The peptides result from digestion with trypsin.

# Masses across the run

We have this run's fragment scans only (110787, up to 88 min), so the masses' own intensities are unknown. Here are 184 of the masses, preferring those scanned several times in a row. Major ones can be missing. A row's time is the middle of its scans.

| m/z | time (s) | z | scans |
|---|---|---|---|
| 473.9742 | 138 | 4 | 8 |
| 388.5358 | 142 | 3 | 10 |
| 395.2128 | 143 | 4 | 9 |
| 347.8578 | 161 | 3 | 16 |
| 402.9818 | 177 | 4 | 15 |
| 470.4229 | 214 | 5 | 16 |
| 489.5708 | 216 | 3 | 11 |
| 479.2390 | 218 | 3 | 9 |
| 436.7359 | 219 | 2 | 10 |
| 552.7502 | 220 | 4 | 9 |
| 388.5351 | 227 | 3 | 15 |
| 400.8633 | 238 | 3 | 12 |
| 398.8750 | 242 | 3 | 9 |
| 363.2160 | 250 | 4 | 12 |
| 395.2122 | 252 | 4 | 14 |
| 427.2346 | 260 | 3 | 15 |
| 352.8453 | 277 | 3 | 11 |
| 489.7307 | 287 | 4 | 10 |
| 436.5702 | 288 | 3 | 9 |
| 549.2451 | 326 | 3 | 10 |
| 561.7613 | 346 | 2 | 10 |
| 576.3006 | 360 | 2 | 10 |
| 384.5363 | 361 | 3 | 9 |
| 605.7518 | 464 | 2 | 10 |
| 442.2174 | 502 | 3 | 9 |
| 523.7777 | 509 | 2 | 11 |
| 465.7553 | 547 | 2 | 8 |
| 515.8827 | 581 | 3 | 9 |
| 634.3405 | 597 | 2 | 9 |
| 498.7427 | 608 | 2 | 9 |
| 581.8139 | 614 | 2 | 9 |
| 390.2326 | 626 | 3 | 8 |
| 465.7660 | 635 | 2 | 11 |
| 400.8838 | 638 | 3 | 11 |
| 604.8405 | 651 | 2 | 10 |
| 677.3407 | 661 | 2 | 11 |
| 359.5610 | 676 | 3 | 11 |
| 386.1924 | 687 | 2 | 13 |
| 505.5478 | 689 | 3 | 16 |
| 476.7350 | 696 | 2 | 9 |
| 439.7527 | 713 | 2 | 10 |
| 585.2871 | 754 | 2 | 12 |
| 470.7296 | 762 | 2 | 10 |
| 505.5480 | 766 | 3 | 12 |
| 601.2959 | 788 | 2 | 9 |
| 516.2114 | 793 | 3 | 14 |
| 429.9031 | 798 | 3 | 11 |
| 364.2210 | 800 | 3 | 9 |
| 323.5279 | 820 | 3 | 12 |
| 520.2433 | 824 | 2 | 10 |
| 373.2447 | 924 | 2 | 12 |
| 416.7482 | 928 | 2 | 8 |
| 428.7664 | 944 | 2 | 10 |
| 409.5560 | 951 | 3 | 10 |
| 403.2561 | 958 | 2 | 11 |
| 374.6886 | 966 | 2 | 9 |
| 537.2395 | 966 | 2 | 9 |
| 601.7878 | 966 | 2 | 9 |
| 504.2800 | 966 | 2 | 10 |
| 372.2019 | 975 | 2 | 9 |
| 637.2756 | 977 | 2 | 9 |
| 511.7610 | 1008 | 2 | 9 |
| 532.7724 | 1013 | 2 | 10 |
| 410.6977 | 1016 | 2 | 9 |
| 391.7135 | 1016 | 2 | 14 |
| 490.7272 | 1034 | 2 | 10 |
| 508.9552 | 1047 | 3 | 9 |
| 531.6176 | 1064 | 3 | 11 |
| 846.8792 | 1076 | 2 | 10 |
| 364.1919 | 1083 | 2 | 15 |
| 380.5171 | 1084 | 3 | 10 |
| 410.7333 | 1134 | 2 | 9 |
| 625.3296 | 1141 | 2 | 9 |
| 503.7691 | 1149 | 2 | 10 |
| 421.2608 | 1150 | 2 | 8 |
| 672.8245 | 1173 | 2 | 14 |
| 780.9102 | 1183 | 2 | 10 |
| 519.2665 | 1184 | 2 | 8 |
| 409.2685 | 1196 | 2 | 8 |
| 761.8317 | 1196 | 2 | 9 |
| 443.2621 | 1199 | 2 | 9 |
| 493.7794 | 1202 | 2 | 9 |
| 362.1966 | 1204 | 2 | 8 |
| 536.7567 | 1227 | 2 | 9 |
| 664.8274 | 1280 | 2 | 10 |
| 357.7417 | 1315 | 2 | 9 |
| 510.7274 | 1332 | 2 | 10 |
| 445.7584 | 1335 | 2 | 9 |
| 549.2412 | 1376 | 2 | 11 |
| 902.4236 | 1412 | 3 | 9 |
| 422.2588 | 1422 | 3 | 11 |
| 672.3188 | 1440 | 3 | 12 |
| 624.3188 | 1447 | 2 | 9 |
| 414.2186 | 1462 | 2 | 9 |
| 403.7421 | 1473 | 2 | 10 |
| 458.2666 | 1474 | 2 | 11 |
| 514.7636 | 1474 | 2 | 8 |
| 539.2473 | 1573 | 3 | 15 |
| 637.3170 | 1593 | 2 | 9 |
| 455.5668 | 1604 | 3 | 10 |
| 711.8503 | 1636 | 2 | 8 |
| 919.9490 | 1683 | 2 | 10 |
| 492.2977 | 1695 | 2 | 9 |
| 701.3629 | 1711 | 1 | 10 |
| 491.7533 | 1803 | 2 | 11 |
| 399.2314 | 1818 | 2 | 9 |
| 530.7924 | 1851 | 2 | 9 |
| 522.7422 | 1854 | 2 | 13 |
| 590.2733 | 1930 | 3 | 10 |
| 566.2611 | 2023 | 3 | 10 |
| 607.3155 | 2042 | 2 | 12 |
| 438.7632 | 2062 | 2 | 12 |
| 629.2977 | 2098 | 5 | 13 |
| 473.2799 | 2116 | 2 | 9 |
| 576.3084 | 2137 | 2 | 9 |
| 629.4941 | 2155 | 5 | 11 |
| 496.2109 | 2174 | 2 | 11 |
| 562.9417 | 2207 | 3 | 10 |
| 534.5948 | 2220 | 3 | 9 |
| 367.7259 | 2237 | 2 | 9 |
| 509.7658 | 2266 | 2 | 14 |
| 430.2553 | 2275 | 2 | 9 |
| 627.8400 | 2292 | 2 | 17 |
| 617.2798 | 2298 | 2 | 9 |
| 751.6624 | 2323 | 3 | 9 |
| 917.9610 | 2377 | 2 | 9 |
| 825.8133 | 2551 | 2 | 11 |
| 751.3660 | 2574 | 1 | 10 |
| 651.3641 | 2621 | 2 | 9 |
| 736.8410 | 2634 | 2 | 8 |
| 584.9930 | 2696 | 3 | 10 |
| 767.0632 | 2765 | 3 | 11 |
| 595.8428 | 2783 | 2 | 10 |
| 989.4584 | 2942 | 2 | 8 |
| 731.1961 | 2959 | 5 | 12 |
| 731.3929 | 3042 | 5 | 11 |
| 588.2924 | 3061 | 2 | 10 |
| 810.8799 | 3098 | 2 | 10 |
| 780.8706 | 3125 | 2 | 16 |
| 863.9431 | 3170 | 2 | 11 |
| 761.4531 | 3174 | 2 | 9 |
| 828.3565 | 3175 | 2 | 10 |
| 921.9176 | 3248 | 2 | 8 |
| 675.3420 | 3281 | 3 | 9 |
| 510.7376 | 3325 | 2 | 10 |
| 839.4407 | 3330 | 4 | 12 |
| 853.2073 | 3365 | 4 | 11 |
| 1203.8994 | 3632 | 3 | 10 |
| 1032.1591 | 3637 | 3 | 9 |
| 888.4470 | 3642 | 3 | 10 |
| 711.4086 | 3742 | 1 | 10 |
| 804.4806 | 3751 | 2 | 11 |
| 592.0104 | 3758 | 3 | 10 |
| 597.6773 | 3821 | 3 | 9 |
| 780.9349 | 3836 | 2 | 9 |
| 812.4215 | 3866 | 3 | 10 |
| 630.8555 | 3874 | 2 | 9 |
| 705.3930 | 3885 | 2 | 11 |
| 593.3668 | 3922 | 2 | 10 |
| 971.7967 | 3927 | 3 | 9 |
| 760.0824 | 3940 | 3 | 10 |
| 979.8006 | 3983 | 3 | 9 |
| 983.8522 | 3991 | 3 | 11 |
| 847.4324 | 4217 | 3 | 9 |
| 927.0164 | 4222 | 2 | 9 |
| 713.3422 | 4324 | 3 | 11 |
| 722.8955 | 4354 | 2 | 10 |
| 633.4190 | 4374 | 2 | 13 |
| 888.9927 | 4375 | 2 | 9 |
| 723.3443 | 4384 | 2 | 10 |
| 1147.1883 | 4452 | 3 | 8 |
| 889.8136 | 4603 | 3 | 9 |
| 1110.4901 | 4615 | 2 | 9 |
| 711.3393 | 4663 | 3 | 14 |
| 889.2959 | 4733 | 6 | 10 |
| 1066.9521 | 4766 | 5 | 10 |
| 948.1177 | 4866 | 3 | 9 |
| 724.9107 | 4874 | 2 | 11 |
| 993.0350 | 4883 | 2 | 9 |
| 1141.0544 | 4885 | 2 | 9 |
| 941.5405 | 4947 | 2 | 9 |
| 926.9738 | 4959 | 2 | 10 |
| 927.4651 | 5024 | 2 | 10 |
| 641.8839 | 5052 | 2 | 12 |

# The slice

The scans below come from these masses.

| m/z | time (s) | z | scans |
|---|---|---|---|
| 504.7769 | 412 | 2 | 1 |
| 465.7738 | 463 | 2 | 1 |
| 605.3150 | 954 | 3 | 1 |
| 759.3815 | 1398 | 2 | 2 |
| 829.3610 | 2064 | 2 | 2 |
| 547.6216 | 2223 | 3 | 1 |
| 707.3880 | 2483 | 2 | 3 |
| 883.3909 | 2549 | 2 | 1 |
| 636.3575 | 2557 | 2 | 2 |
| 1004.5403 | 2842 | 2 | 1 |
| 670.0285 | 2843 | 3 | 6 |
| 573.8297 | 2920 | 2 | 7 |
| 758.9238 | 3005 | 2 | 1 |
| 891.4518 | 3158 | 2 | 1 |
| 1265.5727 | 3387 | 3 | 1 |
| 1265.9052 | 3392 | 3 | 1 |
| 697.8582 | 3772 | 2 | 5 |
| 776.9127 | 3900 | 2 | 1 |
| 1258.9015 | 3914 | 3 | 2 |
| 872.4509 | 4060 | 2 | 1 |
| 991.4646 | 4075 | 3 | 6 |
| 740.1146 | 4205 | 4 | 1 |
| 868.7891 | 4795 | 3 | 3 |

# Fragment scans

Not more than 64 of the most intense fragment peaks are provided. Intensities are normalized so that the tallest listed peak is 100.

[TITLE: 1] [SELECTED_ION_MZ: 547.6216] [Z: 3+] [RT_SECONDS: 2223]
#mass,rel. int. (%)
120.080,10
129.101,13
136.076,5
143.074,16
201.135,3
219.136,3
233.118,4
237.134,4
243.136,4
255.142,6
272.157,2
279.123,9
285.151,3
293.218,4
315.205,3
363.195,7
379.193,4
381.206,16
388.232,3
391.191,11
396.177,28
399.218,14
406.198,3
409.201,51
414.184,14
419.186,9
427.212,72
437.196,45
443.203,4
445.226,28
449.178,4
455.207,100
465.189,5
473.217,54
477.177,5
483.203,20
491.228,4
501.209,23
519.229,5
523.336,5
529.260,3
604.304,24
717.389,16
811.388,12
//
Interpreted peaks: 388.232 y3 +VNR, 604.304 y5 +SE, 717.389 y6 +L, 237.134 b2 +VH, 285.151 b5 2+ +QGF, 811.388 b7 +QN, 406.198 b7 2+, 120.080 F immonium
Possible sequences:
1. VHQGFQNLLSEVNR, medium, 80%

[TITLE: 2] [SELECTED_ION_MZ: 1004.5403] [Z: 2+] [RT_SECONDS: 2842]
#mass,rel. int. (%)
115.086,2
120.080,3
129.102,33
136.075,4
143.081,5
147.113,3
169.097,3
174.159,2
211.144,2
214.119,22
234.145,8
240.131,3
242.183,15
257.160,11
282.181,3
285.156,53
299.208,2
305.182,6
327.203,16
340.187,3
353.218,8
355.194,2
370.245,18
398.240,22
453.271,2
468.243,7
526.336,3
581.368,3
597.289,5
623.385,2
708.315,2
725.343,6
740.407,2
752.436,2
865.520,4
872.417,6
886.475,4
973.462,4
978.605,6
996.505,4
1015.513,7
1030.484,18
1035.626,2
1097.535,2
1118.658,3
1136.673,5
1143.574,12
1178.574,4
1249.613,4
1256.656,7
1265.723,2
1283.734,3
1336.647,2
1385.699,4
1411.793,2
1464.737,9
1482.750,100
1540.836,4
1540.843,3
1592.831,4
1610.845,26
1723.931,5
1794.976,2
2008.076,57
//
Interpreted peaks: 147.113 y1 +K, 234.145 y2 +S, 305.182 y3 +A, 468.243 y4 +Y, 597.289 y5 +E, 725.343 y6 +Q, 872.417 y7 +F, 973.462 y8 +T, 1030.484 y9 +G, 1143.574 y10 +L, 1256.656 y11 +L, 1385.699 y12 +E, 1482.750 y13 +P, 1610.845 y14 +K, 1723.931 y15 +L, 1794.976 y16 +A, 143.081 b2 +AA, 214.119 b3 +A, 285.156 b4 +A, 398.240 b5 +L, 526.336 b6 +K, 623.385 b7 +P, 752.436 b8 +E, 865.520 b9 +L, 978.605 b10 +L, 1035.626 b11 +G, 1136.673 b12 +T, 1283.734 b13 +F, 1411.793 b14 +Q, 1540.836 b15 +E, 129.102 y1-H2O, 708.315 y6-NH3, 1464.737 y13-H2O, 1592.831 y14-H2O, 1118.658 b12-H2O, 1265.723 b13-H2O, 115.086 a2, 257.160 a4, 370.245 a5, 2008.076 p, 327.203 int. AAAL, 340.187 int. PEL, 453.271 int. PELL, 120.080 F immonium, 136.075 Y immonium
Possible sequences:
1. AAAALKPELLGTFQEYASK, high, 99%

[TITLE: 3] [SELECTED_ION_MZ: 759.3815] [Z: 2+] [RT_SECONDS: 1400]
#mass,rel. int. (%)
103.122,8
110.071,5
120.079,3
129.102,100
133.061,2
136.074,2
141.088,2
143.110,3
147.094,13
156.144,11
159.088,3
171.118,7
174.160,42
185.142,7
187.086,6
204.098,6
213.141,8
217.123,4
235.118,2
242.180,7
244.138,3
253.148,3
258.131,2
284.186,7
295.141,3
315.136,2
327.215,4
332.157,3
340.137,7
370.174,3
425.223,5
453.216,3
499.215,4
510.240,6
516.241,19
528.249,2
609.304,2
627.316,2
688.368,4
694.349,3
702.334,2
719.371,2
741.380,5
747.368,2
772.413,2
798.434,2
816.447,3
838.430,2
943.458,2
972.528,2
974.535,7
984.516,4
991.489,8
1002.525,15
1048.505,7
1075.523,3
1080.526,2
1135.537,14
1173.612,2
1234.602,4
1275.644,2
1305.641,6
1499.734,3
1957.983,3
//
Interpreted peaks: 204.098 y2 +GQ, 332.157 y3 +Q, 516.241 y5 +PS, 816.447 b8, 1002.525 b9 +W, 499.215 y5-NH3, 798.434 b8-H2O, 984.516 b9-H2O, 974.535 a9
Possible sequences:
1. KVTITESGWPSQGQ, fairly high, 90%

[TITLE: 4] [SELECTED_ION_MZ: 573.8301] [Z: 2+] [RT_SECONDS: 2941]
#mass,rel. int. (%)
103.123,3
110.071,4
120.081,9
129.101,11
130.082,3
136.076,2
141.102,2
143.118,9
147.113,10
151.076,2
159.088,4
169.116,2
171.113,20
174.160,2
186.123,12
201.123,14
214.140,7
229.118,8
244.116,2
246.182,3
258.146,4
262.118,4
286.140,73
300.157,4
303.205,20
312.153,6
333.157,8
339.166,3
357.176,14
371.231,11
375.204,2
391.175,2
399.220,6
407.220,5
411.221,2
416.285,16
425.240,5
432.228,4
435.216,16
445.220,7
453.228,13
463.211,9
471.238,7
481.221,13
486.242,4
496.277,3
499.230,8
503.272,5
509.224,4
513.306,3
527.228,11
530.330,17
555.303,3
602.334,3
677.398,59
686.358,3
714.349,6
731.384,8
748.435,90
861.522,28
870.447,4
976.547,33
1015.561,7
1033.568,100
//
Interpreted peaks: 147.113 y1 +K, 246.182 y2 +V, 303.205 y3 +G, 416.285 y4 +L, 530.330 y5 +N, 677.398 y6 +F, 748.435 y7 +A, 861.522 y8 +L, 976.547 y9 +D, 1033.568 y10 +G, 171.113 b2 +IG, 286.140 b3 +D, 399.220 b4 +L, 129.101 y1-H2O, 513.306 y5-NH3, 1015.561 y10-H2O, 714.349 b7-NH3, 143.118 a2, 258.146 a3, 371.231 a4, 201.123 int. DL-CO, 229.118 int. DL, 262.118 int. FN, 300.157 int. DLA, 333.157 int. AFN, 357.176 int. GDLA, 375.204 int. FNL, 120.081 F immonium
Possible sequences:
1. IGDLAFNLGVK, high, 99%

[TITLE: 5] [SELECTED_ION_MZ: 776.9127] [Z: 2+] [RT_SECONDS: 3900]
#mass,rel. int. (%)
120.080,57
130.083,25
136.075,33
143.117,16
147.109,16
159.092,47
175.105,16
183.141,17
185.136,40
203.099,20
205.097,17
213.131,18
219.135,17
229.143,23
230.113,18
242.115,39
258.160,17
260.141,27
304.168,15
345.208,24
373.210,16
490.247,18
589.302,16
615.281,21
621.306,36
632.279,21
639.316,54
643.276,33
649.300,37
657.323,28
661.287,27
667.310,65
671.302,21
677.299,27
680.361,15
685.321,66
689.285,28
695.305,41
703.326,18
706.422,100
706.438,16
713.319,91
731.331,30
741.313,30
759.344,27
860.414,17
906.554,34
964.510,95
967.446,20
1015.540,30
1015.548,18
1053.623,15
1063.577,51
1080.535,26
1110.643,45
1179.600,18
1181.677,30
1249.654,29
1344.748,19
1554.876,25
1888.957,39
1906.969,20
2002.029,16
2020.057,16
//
Interpreted peaks: 680.361 y6, 964.510 y9 +GNL, 1063.577 y10 +V, 1249.654 y11 +W, 205.097 b2 +FG, 304.168 b3 +V, 490.247 b4 +W, 120.080 F immonium, 159.092 W immonium
Possible sequences:
1. FGVWVGNLAFDTVK, fairly high, 90%

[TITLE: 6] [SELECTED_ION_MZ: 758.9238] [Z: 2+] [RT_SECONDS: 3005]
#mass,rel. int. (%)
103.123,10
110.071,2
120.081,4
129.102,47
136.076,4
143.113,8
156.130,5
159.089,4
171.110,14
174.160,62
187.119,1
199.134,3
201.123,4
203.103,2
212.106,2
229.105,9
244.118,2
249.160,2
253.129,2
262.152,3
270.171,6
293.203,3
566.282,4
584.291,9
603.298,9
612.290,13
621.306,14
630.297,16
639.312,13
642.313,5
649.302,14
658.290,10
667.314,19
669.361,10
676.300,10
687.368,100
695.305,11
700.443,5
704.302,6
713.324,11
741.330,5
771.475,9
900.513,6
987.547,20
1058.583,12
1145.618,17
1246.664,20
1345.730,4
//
Interpreted peaks: 700.443 y6, 771.475 y7 +A, 900.513 y8 +E, 987.547 y9 +S, 1058.583 y10 +A, 1145.618 y11 +S, 1246.664 y12 +T, 1345.730 y13 +V, 171.110 b2 +AV
Possible sequences:
1. AVVTSASEAAEVLLR as its M+1 isotope, high, 99%

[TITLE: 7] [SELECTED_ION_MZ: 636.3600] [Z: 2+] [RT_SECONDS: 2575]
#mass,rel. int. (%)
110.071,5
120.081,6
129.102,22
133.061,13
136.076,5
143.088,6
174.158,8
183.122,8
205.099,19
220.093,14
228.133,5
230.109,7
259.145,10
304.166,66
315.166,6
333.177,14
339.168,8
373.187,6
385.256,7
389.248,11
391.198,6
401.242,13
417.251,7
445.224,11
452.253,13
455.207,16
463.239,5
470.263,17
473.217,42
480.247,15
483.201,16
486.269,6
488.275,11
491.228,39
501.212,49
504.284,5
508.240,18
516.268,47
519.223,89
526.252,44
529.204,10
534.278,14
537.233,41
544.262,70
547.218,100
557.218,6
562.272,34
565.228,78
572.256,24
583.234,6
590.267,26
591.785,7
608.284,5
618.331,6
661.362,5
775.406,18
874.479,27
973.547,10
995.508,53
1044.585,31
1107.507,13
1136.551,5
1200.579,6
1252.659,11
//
Interpreted peaks: 385.256 y3 +PLR, 661.362 y5 +FE, 775.406 y6 +N, 874.479 y7 +V, 973.547 y8 +V, 1044.585 y9 +A, 228.133 b2 +QV, 120.081 F immonium
Possible sequences:
1. QVAVVNFEPLR, fairly high, 90%

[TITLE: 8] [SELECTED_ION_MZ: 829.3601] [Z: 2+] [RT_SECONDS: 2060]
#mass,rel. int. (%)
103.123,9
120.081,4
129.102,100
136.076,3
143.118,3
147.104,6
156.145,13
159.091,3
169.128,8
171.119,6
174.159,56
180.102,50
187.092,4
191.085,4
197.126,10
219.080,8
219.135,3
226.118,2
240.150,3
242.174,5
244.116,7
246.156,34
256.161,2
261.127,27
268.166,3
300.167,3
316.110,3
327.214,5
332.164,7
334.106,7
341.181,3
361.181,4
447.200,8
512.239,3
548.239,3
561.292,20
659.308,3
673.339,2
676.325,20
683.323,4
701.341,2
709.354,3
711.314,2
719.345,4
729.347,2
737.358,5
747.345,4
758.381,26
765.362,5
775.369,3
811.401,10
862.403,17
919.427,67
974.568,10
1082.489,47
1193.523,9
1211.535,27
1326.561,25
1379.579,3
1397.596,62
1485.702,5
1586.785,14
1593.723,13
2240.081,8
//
Interpreted peaks: 246.156 y2 +AR, 361.181 y3 +D, 676.325 y6 +DVT, 862.403 y7 +W, 919.427 y8 +G, 1082.489 y9 +Y, 1211.535 y10 +E, 1326.561 y11 +D, 1397.596 y12 +A, 261.127 b2 +IM(+15.99), 332.164 b3 +A, 1193.523 y10-H2O, 1379.579 y12-H2O, 197.126 b2-CH4SO, 268.166 b3-CH4SO, 512.239 b5-CH4SO, 191.085 int. M(+15.99)A-CO, 219.080 int. M(+15.99)A, 334.106 int. M(+15.99)AD, 136.076 Y immonium, 159.091 W immonium
Possible sequences:
1. IM(+15.99)ADEYGWDVTDAR, high, 99%

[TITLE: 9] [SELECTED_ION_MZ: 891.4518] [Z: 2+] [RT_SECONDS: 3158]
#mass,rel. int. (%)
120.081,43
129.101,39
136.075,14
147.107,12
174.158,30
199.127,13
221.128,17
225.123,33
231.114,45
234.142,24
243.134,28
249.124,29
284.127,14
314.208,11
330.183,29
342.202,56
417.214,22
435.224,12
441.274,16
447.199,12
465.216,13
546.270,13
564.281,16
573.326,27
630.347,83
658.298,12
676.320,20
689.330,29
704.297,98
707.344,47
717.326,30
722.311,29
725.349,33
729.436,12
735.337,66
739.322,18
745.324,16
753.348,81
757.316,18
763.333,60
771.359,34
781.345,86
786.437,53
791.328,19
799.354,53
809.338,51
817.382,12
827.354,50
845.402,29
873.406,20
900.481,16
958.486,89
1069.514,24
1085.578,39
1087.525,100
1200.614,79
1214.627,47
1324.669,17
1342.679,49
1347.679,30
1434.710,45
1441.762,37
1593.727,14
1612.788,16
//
Interpreted peaks: 573.326 y5, 630.347 y6 +G, 786.437 y8 +GV, 958.486 y10 +GD, 1087.525 y11 +E, 1200.614 y12 +I, 1347.679 y13 +F, 1434.710 y14 +S, 249.124 b2 +FT, 435.224 b4 +VS, 129.101 y1-H2O, 1069.514 y11-H2O, 231.114 b2-H2O, 330.183 b3-H2O, 417.214 b4-H2O, 564.281 b5-H2O, 221.128 a2, 284.127 int. GPE, 120.081 F immonium
Possible sequences:
1. FTVSFIEGDGVGPEISK, high, 99%

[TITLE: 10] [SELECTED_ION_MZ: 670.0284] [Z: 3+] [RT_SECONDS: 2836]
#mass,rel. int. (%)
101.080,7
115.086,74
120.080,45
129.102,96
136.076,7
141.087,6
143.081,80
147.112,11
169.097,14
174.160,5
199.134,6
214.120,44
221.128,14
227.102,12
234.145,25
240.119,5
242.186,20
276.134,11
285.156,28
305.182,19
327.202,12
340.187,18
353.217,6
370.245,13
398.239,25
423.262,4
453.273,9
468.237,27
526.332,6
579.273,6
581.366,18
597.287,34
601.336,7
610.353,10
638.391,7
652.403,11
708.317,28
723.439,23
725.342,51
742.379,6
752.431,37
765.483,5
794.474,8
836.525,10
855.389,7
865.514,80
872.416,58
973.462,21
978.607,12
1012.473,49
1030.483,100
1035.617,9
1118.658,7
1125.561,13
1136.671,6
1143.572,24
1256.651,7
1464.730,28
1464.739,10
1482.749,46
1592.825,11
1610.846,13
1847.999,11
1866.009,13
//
The same neutral mass as scan 2, in a different charge state and at about the same time. Recurring here: that scan's y6, y7, y8, y9, y10, y11, y13 and y14.
Interpreted peaks: 147.112 y1 +K, 234.145 y2 +S, 305.182 y3 +A, 597.287 y5 +EY, 725.342 y6 +Q, 872.416 y7 +F, 973.462 y8 +T, 1030.483 y9 +G, 1143.572 y10 +L, 1256.651 y11 +L, 1482.749 y13 +PE, 1610.846 y14 +K, 1866.009 y17 +AAL, 143.081 b2 +AA, 214.120 b3 +A, 285.156 b4 +A, 398.239 b5 +L, 526.332 b6 +K, 752.431 b8 +PE, 865.514 b9 +L, 978.607 b10 +L, 1035.617 b11 +G, 1136.671 b12 +T, 129.102 y1-H2O, 579.273 y5-H2O, 708.317 y6-NH3, 855.389 y7-NH3, 1012.473 y9-H2O, 1125.561 y10-H2O, 1464.739 y13-H2O, 1592.825 y14-H2O, 1847.999 y17-H2O, 1118.658 b12-H2O, 115.086 a2, 370.245 a5, 227.102 int. PE, 242.186 int. LK, 276.134 int. FQ, 327.202 int. AAAL, 340.187 int. PEL, 453.273 int. PELL, 120.080 F immonium, 136.076 Y immonium
Possible sequences:
1. AAAALKPELLGTFQEYASK, high, 99%

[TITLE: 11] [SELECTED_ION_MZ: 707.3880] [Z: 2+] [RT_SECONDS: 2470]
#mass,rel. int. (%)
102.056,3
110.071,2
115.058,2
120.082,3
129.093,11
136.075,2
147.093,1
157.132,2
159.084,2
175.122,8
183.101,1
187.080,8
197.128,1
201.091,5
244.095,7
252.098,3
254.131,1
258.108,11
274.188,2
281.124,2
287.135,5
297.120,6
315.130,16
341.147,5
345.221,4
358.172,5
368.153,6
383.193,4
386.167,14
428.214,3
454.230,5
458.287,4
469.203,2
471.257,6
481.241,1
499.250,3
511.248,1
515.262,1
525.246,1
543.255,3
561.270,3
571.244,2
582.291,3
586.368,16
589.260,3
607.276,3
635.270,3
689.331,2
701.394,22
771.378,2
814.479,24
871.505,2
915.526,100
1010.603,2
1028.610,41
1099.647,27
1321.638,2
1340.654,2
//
Interpreted peaks: 175.122 y1 +R, 274.188 y2 +V, 345.221 y3 +A, 586.368 y5 +QL, 701.394 y6 +D, 814.479 y7 +L, 915.526 y8 +T, 1028.610 y9 +I, 1099.647 y10 +A, 315.130 b4, 386.167 b5 +A, 499.250 b6 +I, 1010.603 y9-H2O, 297.120 b4-H2O, 368.153 b5-H2O, 481.241 b6-H2O, 582.291 b7-H2O, 287.135 a4, 358.172 a5, 471.257 a6, 244.095 int. DQ, 258.108 int. GEA, 428.214 int. DQLA, 102.056 E immonium
Possible sequences:
1. AGGEAITLDQLAVR, high, 99%

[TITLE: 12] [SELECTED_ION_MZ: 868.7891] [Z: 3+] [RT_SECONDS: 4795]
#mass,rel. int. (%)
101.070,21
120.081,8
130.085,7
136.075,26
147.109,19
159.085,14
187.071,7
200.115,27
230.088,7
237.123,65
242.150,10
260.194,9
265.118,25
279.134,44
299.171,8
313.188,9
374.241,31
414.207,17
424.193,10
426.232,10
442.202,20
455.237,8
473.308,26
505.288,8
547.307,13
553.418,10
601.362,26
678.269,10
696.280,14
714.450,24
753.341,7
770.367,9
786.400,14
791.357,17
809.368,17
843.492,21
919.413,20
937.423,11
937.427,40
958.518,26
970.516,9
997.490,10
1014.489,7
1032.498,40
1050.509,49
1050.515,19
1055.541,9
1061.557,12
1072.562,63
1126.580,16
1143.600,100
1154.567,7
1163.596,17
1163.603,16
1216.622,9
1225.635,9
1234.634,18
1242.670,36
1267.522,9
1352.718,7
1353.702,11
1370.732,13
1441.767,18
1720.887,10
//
Interpreted peaks: 260.194 y2 +IK, 374.241 y3 +N, 473.308 y4 +V, 601.362 y5 +Q, 714.450 y6 +L, 843.492 y7 +E, 958.518 y8 +D, 1072.562 y9 +N, 1143.600 y10 +A, 1242.670 y11 +V, 1370.732 y12 +Q, 1441.767 y13 +A, 265.118 b2 +TY, 696.280 b6, 809.368 b7 +L, 937.427 b8 +Q, 1050.509 b9 +L, 1163.596 b10 +L, 1234.634 b11 +A, 130.085 y1-NH3, 1055.541 y9-NH3, 1126.580 y10-NH3, 1225.635 y11-NH3, 1352.718 y12-H2O, 1353.702 y12-NH3, 678.269 b6-H2O, 791.357 b7-H2O, 919.413 b8-H2O, 1032.498 b9-H2O, 1216.622 b11-H2O, 237.123 a2, 242.150 int. QL, 299.171 int. AQV, 313.188 int. LAQ, 101.070 Q immonium, 136.075 Y immonium
Possible sequences:
1. TYTSDQLQLLAQVANDELQVNIK, high, 99%

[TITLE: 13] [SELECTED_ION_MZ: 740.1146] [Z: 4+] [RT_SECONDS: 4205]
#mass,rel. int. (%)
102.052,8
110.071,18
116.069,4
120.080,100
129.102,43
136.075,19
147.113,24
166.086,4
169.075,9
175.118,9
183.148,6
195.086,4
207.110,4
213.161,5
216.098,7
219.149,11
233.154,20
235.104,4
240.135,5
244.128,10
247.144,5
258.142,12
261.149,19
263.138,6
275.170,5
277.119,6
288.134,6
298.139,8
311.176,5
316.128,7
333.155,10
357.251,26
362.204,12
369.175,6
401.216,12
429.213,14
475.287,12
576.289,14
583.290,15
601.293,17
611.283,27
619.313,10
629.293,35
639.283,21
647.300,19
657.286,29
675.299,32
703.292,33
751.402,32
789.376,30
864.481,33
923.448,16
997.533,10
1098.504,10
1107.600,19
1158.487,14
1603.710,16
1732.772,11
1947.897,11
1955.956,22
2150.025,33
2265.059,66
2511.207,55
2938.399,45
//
Interpreted peaks: 147.113 y1 +K, 275.170 y2 +Q, 362.204 y3 +S, 475.287 y4 +L, 751.402 y6 +FE, 864.481 y7 +L, 1107.600 y9 +DK, 1955.956 y16, 2150.025 y18 +GH, 2265.059 y19 +D, 2511.207 y21 +FV, 333.155 b3 +QGF, 129.102 y1-H2O, 258.142 y2-NH3, 316.128 b3-NH3, 429.213 b4-NH3, 576.289 b5-NH3, 1098.504 b10-H2O, 1603.710 b14-H2O, 1732.772 b15-H2O, 195.086 int. GH, 216.098 int. SQ, 219.149 int. FV-CO, 244.128 int. DK, 247.144 int. FV, 277.119 int. FE, 110.071 H immonium, 120.080 F immonium
Possible sequences:
1. QGFLFVDGHDFTQEEVDKLFELSQK as its M+1 isotope, high, 99%

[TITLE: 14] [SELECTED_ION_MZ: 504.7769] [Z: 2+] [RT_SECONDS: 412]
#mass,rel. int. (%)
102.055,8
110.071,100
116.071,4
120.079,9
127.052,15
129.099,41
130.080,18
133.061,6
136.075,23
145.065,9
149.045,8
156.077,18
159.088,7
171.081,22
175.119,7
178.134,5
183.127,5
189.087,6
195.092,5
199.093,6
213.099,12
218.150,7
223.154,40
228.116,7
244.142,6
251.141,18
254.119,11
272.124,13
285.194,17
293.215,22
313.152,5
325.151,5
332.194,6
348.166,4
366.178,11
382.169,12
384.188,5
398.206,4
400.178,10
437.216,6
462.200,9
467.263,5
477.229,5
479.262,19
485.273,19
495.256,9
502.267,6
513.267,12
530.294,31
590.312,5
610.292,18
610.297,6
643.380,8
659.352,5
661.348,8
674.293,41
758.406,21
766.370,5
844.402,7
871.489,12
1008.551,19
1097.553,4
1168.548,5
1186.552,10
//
Interpreted peaks: 218.150 y2 +AK, 332.194 y3 +N, 530.294 y5 +PT, 643.380 y6 +I, 758.406 y7 +D, 871.489 y8 +I, 366.178 b3 +HID, 479.262 b4 +I, 513.267 y5-NH3, 348.166 b3-H2O, 659.352 b6-H2O, 223.154 a2, 1008.551 p, 313.152 int. PTN, 384.188 int. PTNA, 110.071 H immonium
Possible sequences:
1. HIDIPTNAK, high, 99%

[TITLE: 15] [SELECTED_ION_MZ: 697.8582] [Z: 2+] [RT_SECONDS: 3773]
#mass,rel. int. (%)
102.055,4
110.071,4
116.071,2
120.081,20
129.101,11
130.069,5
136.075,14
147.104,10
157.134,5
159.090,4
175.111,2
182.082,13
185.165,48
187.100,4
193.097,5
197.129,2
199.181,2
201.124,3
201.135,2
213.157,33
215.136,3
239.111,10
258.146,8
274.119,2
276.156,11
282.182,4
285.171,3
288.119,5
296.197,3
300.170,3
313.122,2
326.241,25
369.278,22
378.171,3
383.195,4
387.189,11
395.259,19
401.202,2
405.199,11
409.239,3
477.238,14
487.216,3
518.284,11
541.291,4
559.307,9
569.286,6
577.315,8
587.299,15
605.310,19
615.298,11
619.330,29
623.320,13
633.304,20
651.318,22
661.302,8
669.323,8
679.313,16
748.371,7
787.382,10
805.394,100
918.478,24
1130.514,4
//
Interpreted peaks: 276.156 y2 +EK, 405.199 y3 +E, 518.284 y4 +L, 605.310 y5 +S, 918.478 y8 +AEI, 129.101 y1-H2O, 258.146 y2-H2O, 387.189 y3-H2O, 587.299 y5-H2O, 102.055 E immonium
Possible sequences:
1. KM(+15.99)QAAEISLEEK as its M+2 isotope, fairly high, 85%

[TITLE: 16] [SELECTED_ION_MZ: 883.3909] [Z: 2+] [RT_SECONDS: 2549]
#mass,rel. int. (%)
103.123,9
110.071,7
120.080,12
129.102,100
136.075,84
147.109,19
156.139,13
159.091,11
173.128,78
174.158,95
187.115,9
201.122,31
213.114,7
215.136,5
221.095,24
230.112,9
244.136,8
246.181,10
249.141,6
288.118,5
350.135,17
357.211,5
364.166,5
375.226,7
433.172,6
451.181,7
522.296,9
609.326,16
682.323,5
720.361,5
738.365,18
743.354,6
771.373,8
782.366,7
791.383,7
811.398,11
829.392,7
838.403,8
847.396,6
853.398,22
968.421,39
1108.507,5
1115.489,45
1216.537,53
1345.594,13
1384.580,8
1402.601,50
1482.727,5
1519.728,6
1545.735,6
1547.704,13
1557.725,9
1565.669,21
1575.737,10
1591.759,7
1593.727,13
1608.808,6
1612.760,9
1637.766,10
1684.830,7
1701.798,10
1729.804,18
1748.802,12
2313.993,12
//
Interpreted peaks: 246.181 y2 +VK, 375.226 y3 +E, 522.296 y4 +F, 609.326 y5 +S, 738.365 y6 +E, 853.398 y7 +D, 968.421 y8 +D, 1115.489 y9 +F, 1216.537 y10 +T, 1345.594 y11 +E, 1402.601 y12 +G, 1565.669 y13 +Y, 201.122 b2 +SI, 129.102 y1-H2O, 357.211 y3-H2O, 720.361 y6-H2O, 1384.580 y12-H2O, 173.128 a2, 288.118 int. GET, 350.135 int. YGE, 451.181 int. YGET, 120.080 F immonium, 136.075 Y immonium
Possible sequences:
1. SIYGETFDDESFEVK, high, 99%

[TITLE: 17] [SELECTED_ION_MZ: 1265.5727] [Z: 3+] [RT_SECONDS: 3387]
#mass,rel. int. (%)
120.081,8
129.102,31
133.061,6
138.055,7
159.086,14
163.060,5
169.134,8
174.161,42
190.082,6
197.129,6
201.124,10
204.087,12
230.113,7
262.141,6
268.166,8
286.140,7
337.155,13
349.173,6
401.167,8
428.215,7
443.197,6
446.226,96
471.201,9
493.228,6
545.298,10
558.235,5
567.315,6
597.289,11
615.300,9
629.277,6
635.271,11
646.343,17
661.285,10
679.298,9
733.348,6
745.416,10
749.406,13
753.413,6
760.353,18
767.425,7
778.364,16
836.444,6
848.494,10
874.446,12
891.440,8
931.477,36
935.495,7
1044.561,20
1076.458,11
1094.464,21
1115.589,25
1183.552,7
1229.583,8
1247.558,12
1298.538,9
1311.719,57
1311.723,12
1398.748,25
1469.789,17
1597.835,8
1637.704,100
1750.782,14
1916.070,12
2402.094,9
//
Interpreted peaks: 262.141 y2 +DK, 349.173 y3 +S, 446.226 y4 +P, 545.298 y5 +V, 646.343 y6 +T, 745.416 y7 +V, 874.446 y8 +E, 931.477 y9 +G, 1044.561 y10 +L, 1115.589 y11 +A, 1311.719 y13 +PV, 1398.748 y14 +S, 1469.789 y15 +A, 1597.835 y17 +GA, 129.102 y1-H2O, 428.215 y4-H2O, 471.201 b5-H2O, 558.235 b6-H2O, 629.277 b7-H2O, 230.113 int. TGA, 268.166 int. PVA, 286.140 int. GEV, 567.315 int. PVALGE, 120.081 F immonium
Possible sequences:
1. GSGTWSACFGNSISYCDSDGVTGAASPVALGEVTVPSDK as its M+2 isotope, medium, 75%
2. GSGTWSACFGN(+0.98)SISYCDSDGVTGAASPVALGEVTVPSDK as its M+1 isotope, very low, 15%

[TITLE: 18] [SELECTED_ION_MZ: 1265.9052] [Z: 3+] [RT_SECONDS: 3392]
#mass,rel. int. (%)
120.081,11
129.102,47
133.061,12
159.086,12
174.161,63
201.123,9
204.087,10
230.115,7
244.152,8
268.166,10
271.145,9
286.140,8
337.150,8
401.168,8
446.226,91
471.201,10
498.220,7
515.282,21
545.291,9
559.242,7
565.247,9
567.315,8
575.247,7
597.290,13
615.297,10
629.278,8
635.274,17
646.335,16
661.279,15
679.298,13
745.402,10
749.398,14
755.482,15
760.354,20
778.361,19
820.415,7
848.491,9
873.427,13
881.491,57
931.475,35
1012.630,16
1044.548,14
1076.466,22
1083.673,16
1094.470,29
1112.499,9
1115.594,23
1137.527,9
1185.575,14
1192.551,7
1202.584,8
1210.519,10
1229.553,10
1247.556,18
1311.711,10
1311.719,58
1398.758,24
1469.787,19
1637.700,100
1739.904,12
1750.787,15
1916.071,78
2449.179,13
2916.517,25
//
Interpreted peaks: 446.226 y4, 545.291 y5 +V, 646.335 y6 +T, 745.402 y7 +V, 931.475 y9 +GE, 1044.548 y10 +L, 1115.594 y11 +A, 1311.719 y13 +PV, 1398.758 y14 +S, 1469.787 y15 +A, 129.102 y1-H2O, 471.201 b5-H2O, 629.278 b7-H2O, 230.115 int. TGA, 268.166 int. PVA, 286.140 int. GEV, 567.315 int. PVALGE, 120.081 F immonium
Possible sequences:
1. GSGTWSACFGNSISYCDSDGVTGAASPVALGEVTVPSDK as its M+3 isotope, low, 50%
2. GSGTWSACFGN(+0.98)SISYCDSDGVTGAASPVALGEVTVPSDK as its M+2 isotope, low, 40%

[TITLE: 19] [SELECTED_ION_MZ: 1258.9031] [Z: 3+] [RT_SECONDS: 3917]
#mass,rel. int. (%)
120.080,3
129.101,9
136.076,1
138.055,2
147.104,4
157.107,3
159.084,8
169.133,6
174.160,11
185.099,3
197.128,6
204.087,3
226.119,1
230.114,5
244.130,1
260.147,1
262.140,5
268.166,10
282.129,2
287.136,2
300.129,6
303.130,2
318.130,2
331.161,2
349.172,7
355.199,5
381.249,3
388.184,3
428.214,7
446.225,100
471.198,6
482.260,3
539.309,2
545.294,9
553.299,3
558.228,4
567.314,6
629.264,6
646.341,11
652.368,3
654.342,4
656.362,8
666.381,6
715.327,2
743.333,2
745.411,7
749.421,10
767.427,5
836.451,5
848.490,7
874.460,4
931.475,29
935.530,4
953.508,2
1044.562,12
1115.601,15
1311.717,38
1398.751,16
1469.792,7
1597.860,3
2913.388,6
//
Interpreted peaks: -
Possible sequences: unknown

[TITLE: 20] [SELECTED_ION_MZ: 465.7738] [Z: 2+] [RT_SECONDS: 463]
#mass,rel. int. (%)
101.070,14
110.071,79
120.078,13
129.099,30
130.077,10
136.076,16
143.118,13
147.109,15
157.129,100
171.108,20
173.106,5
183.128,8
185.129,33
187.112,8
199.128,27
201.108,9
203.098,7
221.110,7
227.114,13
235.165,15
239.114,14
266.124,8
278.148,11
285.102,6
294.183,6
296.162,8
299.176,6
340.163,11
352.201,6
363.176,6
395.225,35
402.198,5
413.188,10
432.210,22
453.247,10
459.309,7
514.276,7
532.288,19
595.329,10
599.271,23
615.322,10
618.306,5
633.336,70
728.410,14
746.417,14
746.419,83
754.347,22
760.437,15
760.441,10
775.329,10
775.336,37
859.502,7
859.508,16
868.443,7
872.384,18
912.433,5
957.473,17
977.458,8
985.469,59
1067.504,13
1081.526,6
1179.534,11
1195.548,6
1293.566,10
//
Interpreted peaks: 294.183 y2 +FK, 395.225 y3 +T, 532.288 y4 +H, 633.336 y5 +T, 746.419 y6 +I, 859.502 y7 +L, 185.129 b2 +AL, 514.276 y4-H2O, 615.322 y5-H2O, 728.410 y6-H2O, 340.163 int. THT, 352.201 int. ITH, 453.247 int. ITHT, 110.071 H immonium
Possible sequences:
1. ALITHTFK, high, 99%

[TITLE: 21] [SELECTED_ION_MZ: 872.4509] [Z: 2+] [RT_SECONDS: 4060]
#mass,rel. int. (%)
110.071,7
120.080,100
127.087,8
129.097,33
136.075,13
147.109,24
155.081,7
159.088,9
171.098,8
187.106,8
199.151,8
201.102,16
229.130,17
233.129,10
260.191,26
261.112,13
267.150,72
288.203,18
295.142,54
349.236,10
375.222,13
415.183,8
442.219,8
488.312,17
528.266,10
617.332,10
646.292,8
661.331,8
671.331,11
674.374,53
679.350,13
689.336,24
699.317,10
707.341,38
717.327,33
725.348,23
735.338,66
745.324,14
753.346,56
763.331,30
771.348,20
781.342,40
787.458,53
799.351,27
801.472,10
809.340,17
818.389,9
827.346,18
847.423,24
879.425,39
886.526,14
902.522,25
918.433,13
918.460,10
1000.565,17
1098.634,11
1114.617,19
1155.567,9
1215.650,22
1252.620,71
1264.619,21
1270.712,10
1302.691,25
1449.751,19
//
Interpreted peaks: 375.222 y3 +DIK, 488.312 y4 +I, 674.374 y6 +GE, 787.458 y7 +I, 886.526 y8 +V, 1000.565 y9 +N, 1114.617 y10 +N, 1215.650 y11 +T, 1302.691 y12 +S, 1449.751 y13 +F, 295.142 b2 +FF, 442.219 b3 +F, 267.150 a2, 415.183 int. GEID, 120.080 F immonium
Possible sequences:
1. FFFSTNNVIGEIDIK, high, 99%

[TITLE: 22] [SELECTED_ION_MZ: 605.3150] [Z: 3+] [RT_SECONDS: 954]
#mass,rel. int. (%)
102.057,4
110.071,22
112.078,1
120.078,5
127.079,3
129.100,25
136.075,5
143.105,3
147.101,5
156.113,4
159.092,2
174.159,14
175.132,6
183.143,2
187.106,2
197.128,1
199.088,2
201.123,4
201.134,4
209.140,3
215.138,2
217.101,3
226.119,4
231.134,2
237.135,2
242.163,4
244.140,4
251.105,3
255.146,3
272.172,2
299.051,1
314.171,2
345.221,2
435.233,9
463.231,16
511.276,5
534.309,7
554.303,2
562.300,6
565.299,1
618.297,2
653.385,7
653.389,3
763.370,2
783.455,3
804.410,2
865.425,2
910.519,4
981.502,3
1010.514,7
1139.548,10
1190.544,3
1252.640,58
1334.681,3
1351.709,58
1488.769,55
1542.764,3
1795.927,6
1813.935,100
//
Interpreted peaks: 272.172 y2 +PR, 653.385 y5 +RPQ, 1010.514 y8 +QND, 1139.548 y9 +E, 1252.640 y10 +L, 1351.709 y11 +V, 1488.769 y12 +H, 463.231 b4, 562.300 b5 +V, 1542.764 b13, 255.146 y2-NH3, 865.425 y7-NH3, 1334.681 y11-NH3, 763.370 b13-NH3 2+, 435.233 a4, 1813.935 p, 197.128 int. TI-H2O, 209.140 int. HV-CO, 215.138 int. TI, 226.119 int. PQ, 237.135 int. HV, 102.057 E immonium, 110.071 H immonium
Possible sequences:
1. (-17.03)-QTIHVLEQNDRPQPR, high, 99%

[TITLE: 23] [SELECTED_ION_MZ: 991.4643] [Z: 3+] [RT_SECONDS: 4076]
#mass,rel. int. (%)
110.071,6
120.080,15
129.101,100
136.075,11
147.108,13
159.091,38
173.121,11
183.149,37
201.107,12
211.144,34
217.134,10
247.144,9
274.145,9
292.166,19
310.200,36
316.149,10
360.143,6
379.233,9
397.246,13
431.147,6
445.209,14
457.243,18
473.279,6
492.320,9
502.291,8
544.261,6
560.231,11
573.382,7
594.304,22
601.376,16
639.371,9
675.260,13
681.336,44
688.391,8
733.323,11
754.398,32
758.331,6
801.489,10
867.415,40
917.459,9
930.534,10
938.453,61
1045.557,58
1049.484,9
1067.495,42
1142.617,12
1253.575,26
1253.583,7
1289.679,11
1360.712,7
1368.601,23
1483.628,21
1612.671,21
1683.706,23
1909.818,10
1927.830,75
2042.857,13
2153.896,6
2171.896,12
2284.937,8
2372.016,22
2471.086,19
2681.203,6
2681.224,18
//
Interpreted peaks: 457.243 y3 +FYK, 594.304 y4 +H, 681.336 y5 +S, 867.415 y6 +W, 938.453 y7 +A, 1067.495 y8 +E, 1253.575 y9 +W, 1368.601 y10 +D, 1483.628 y11 +D, 1612.671 y12 +E, 1683.706 y13 +A, 1927.830 y15 +PF, 2042.857 y16 +D, 2171.896 y17 +E, 2372.016 y19 +SI, 2471.086 y20 +V, 2681.224 y22 +PI, 292.166 b2 +KY, 601.376 b5 +PIV, 801.489 b7 +SI, 930.534 b8 +E, 1045.557 b9 +D, 1142.617 b10 +P, 1289.679 b11 +F, 1360.712 b12 +A, 129.101 y1-H2O, 1049.484 y8-H2O, 1909.818 y15-H2O, 2153.896 y17-H2O, 183.149 int. PI-CO, 211.144 int. PI, 397.246 int. PIVS, 445.209 int. PFAE, 473.279 int. YPIV, 560.231 int. PFAED, 639.371 int. PIVSIE, 675.260 int. PFAEDD, 110.071 H immonium, 120.080 F immonium, 136.075 Y immonium, 159.091 W immonium
Possible sequences:
1. KYPIVSIEDPFAEDDWEAWSHFYK, high, 99%

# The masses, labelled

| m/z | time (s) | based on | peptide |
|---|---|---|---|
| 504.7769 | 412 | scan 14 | HIDIPTNAK |
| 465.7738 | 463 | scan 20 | ALITHTFK |
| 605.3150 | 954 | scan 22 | (-17.03)-QTIHVLEQNDRPQPR |
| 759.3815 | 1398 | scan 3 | KVTITESGWPSQGQ |
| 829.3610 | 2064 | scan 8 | IM(+15.99)ADEYGWDVTDAR |
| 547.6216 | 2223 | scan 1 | VHQGFQNLLSEVNR (uncertain) |
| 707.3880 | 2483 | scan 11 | AGGEAITLDQLAVR |
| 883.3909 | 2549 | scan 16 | SIYGETFDDESFEVK |
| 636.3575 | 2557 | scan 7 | QVAVVNFEPLR |
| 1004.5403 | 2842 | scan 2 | AAAALKPELLGTFQEYASK |
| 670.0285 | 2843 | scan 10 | AAAALKPELLGTFQEYASK |
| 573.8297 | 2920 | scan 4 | IGDLAFNLGVK |
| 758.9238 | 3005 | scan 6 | AVVTSASEAAEVLLR as its M+1 isotope |
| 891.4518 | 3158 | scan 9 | FTVSFIEGDGVGPEISK |
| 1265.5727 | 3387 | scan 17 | GSGTWSACFGNSISYCDSDGVTGAASPVALGEVTVPSDK as its M+2 isotope (uncertain) |
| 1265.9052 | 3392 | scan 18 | GSGTWSACFGNSISYCDSDGVTGAASPVALGEVTVPSDK as its M+3 isotope (uncertain) |
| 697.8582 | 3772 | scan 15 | KM(+15.99)QAAEISLEEK as its M+2 isotope |
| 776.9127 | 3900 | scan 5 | FGVWVGNLAFDTVK |
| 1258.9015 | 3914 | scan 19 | no label |
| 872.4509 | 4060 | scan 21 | FFFSTNNVIGEIDIK |
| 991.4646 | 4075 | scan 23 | KYPIVSIEDPFAEDDWEAWSHFYK |
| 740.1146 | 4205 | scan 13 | QGFLFVDGHDFTQEEVDKLFELSQK as its M+1 isotope |
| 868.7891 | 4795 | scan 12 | TYTSDQLQLLAQVANDELQVNIK |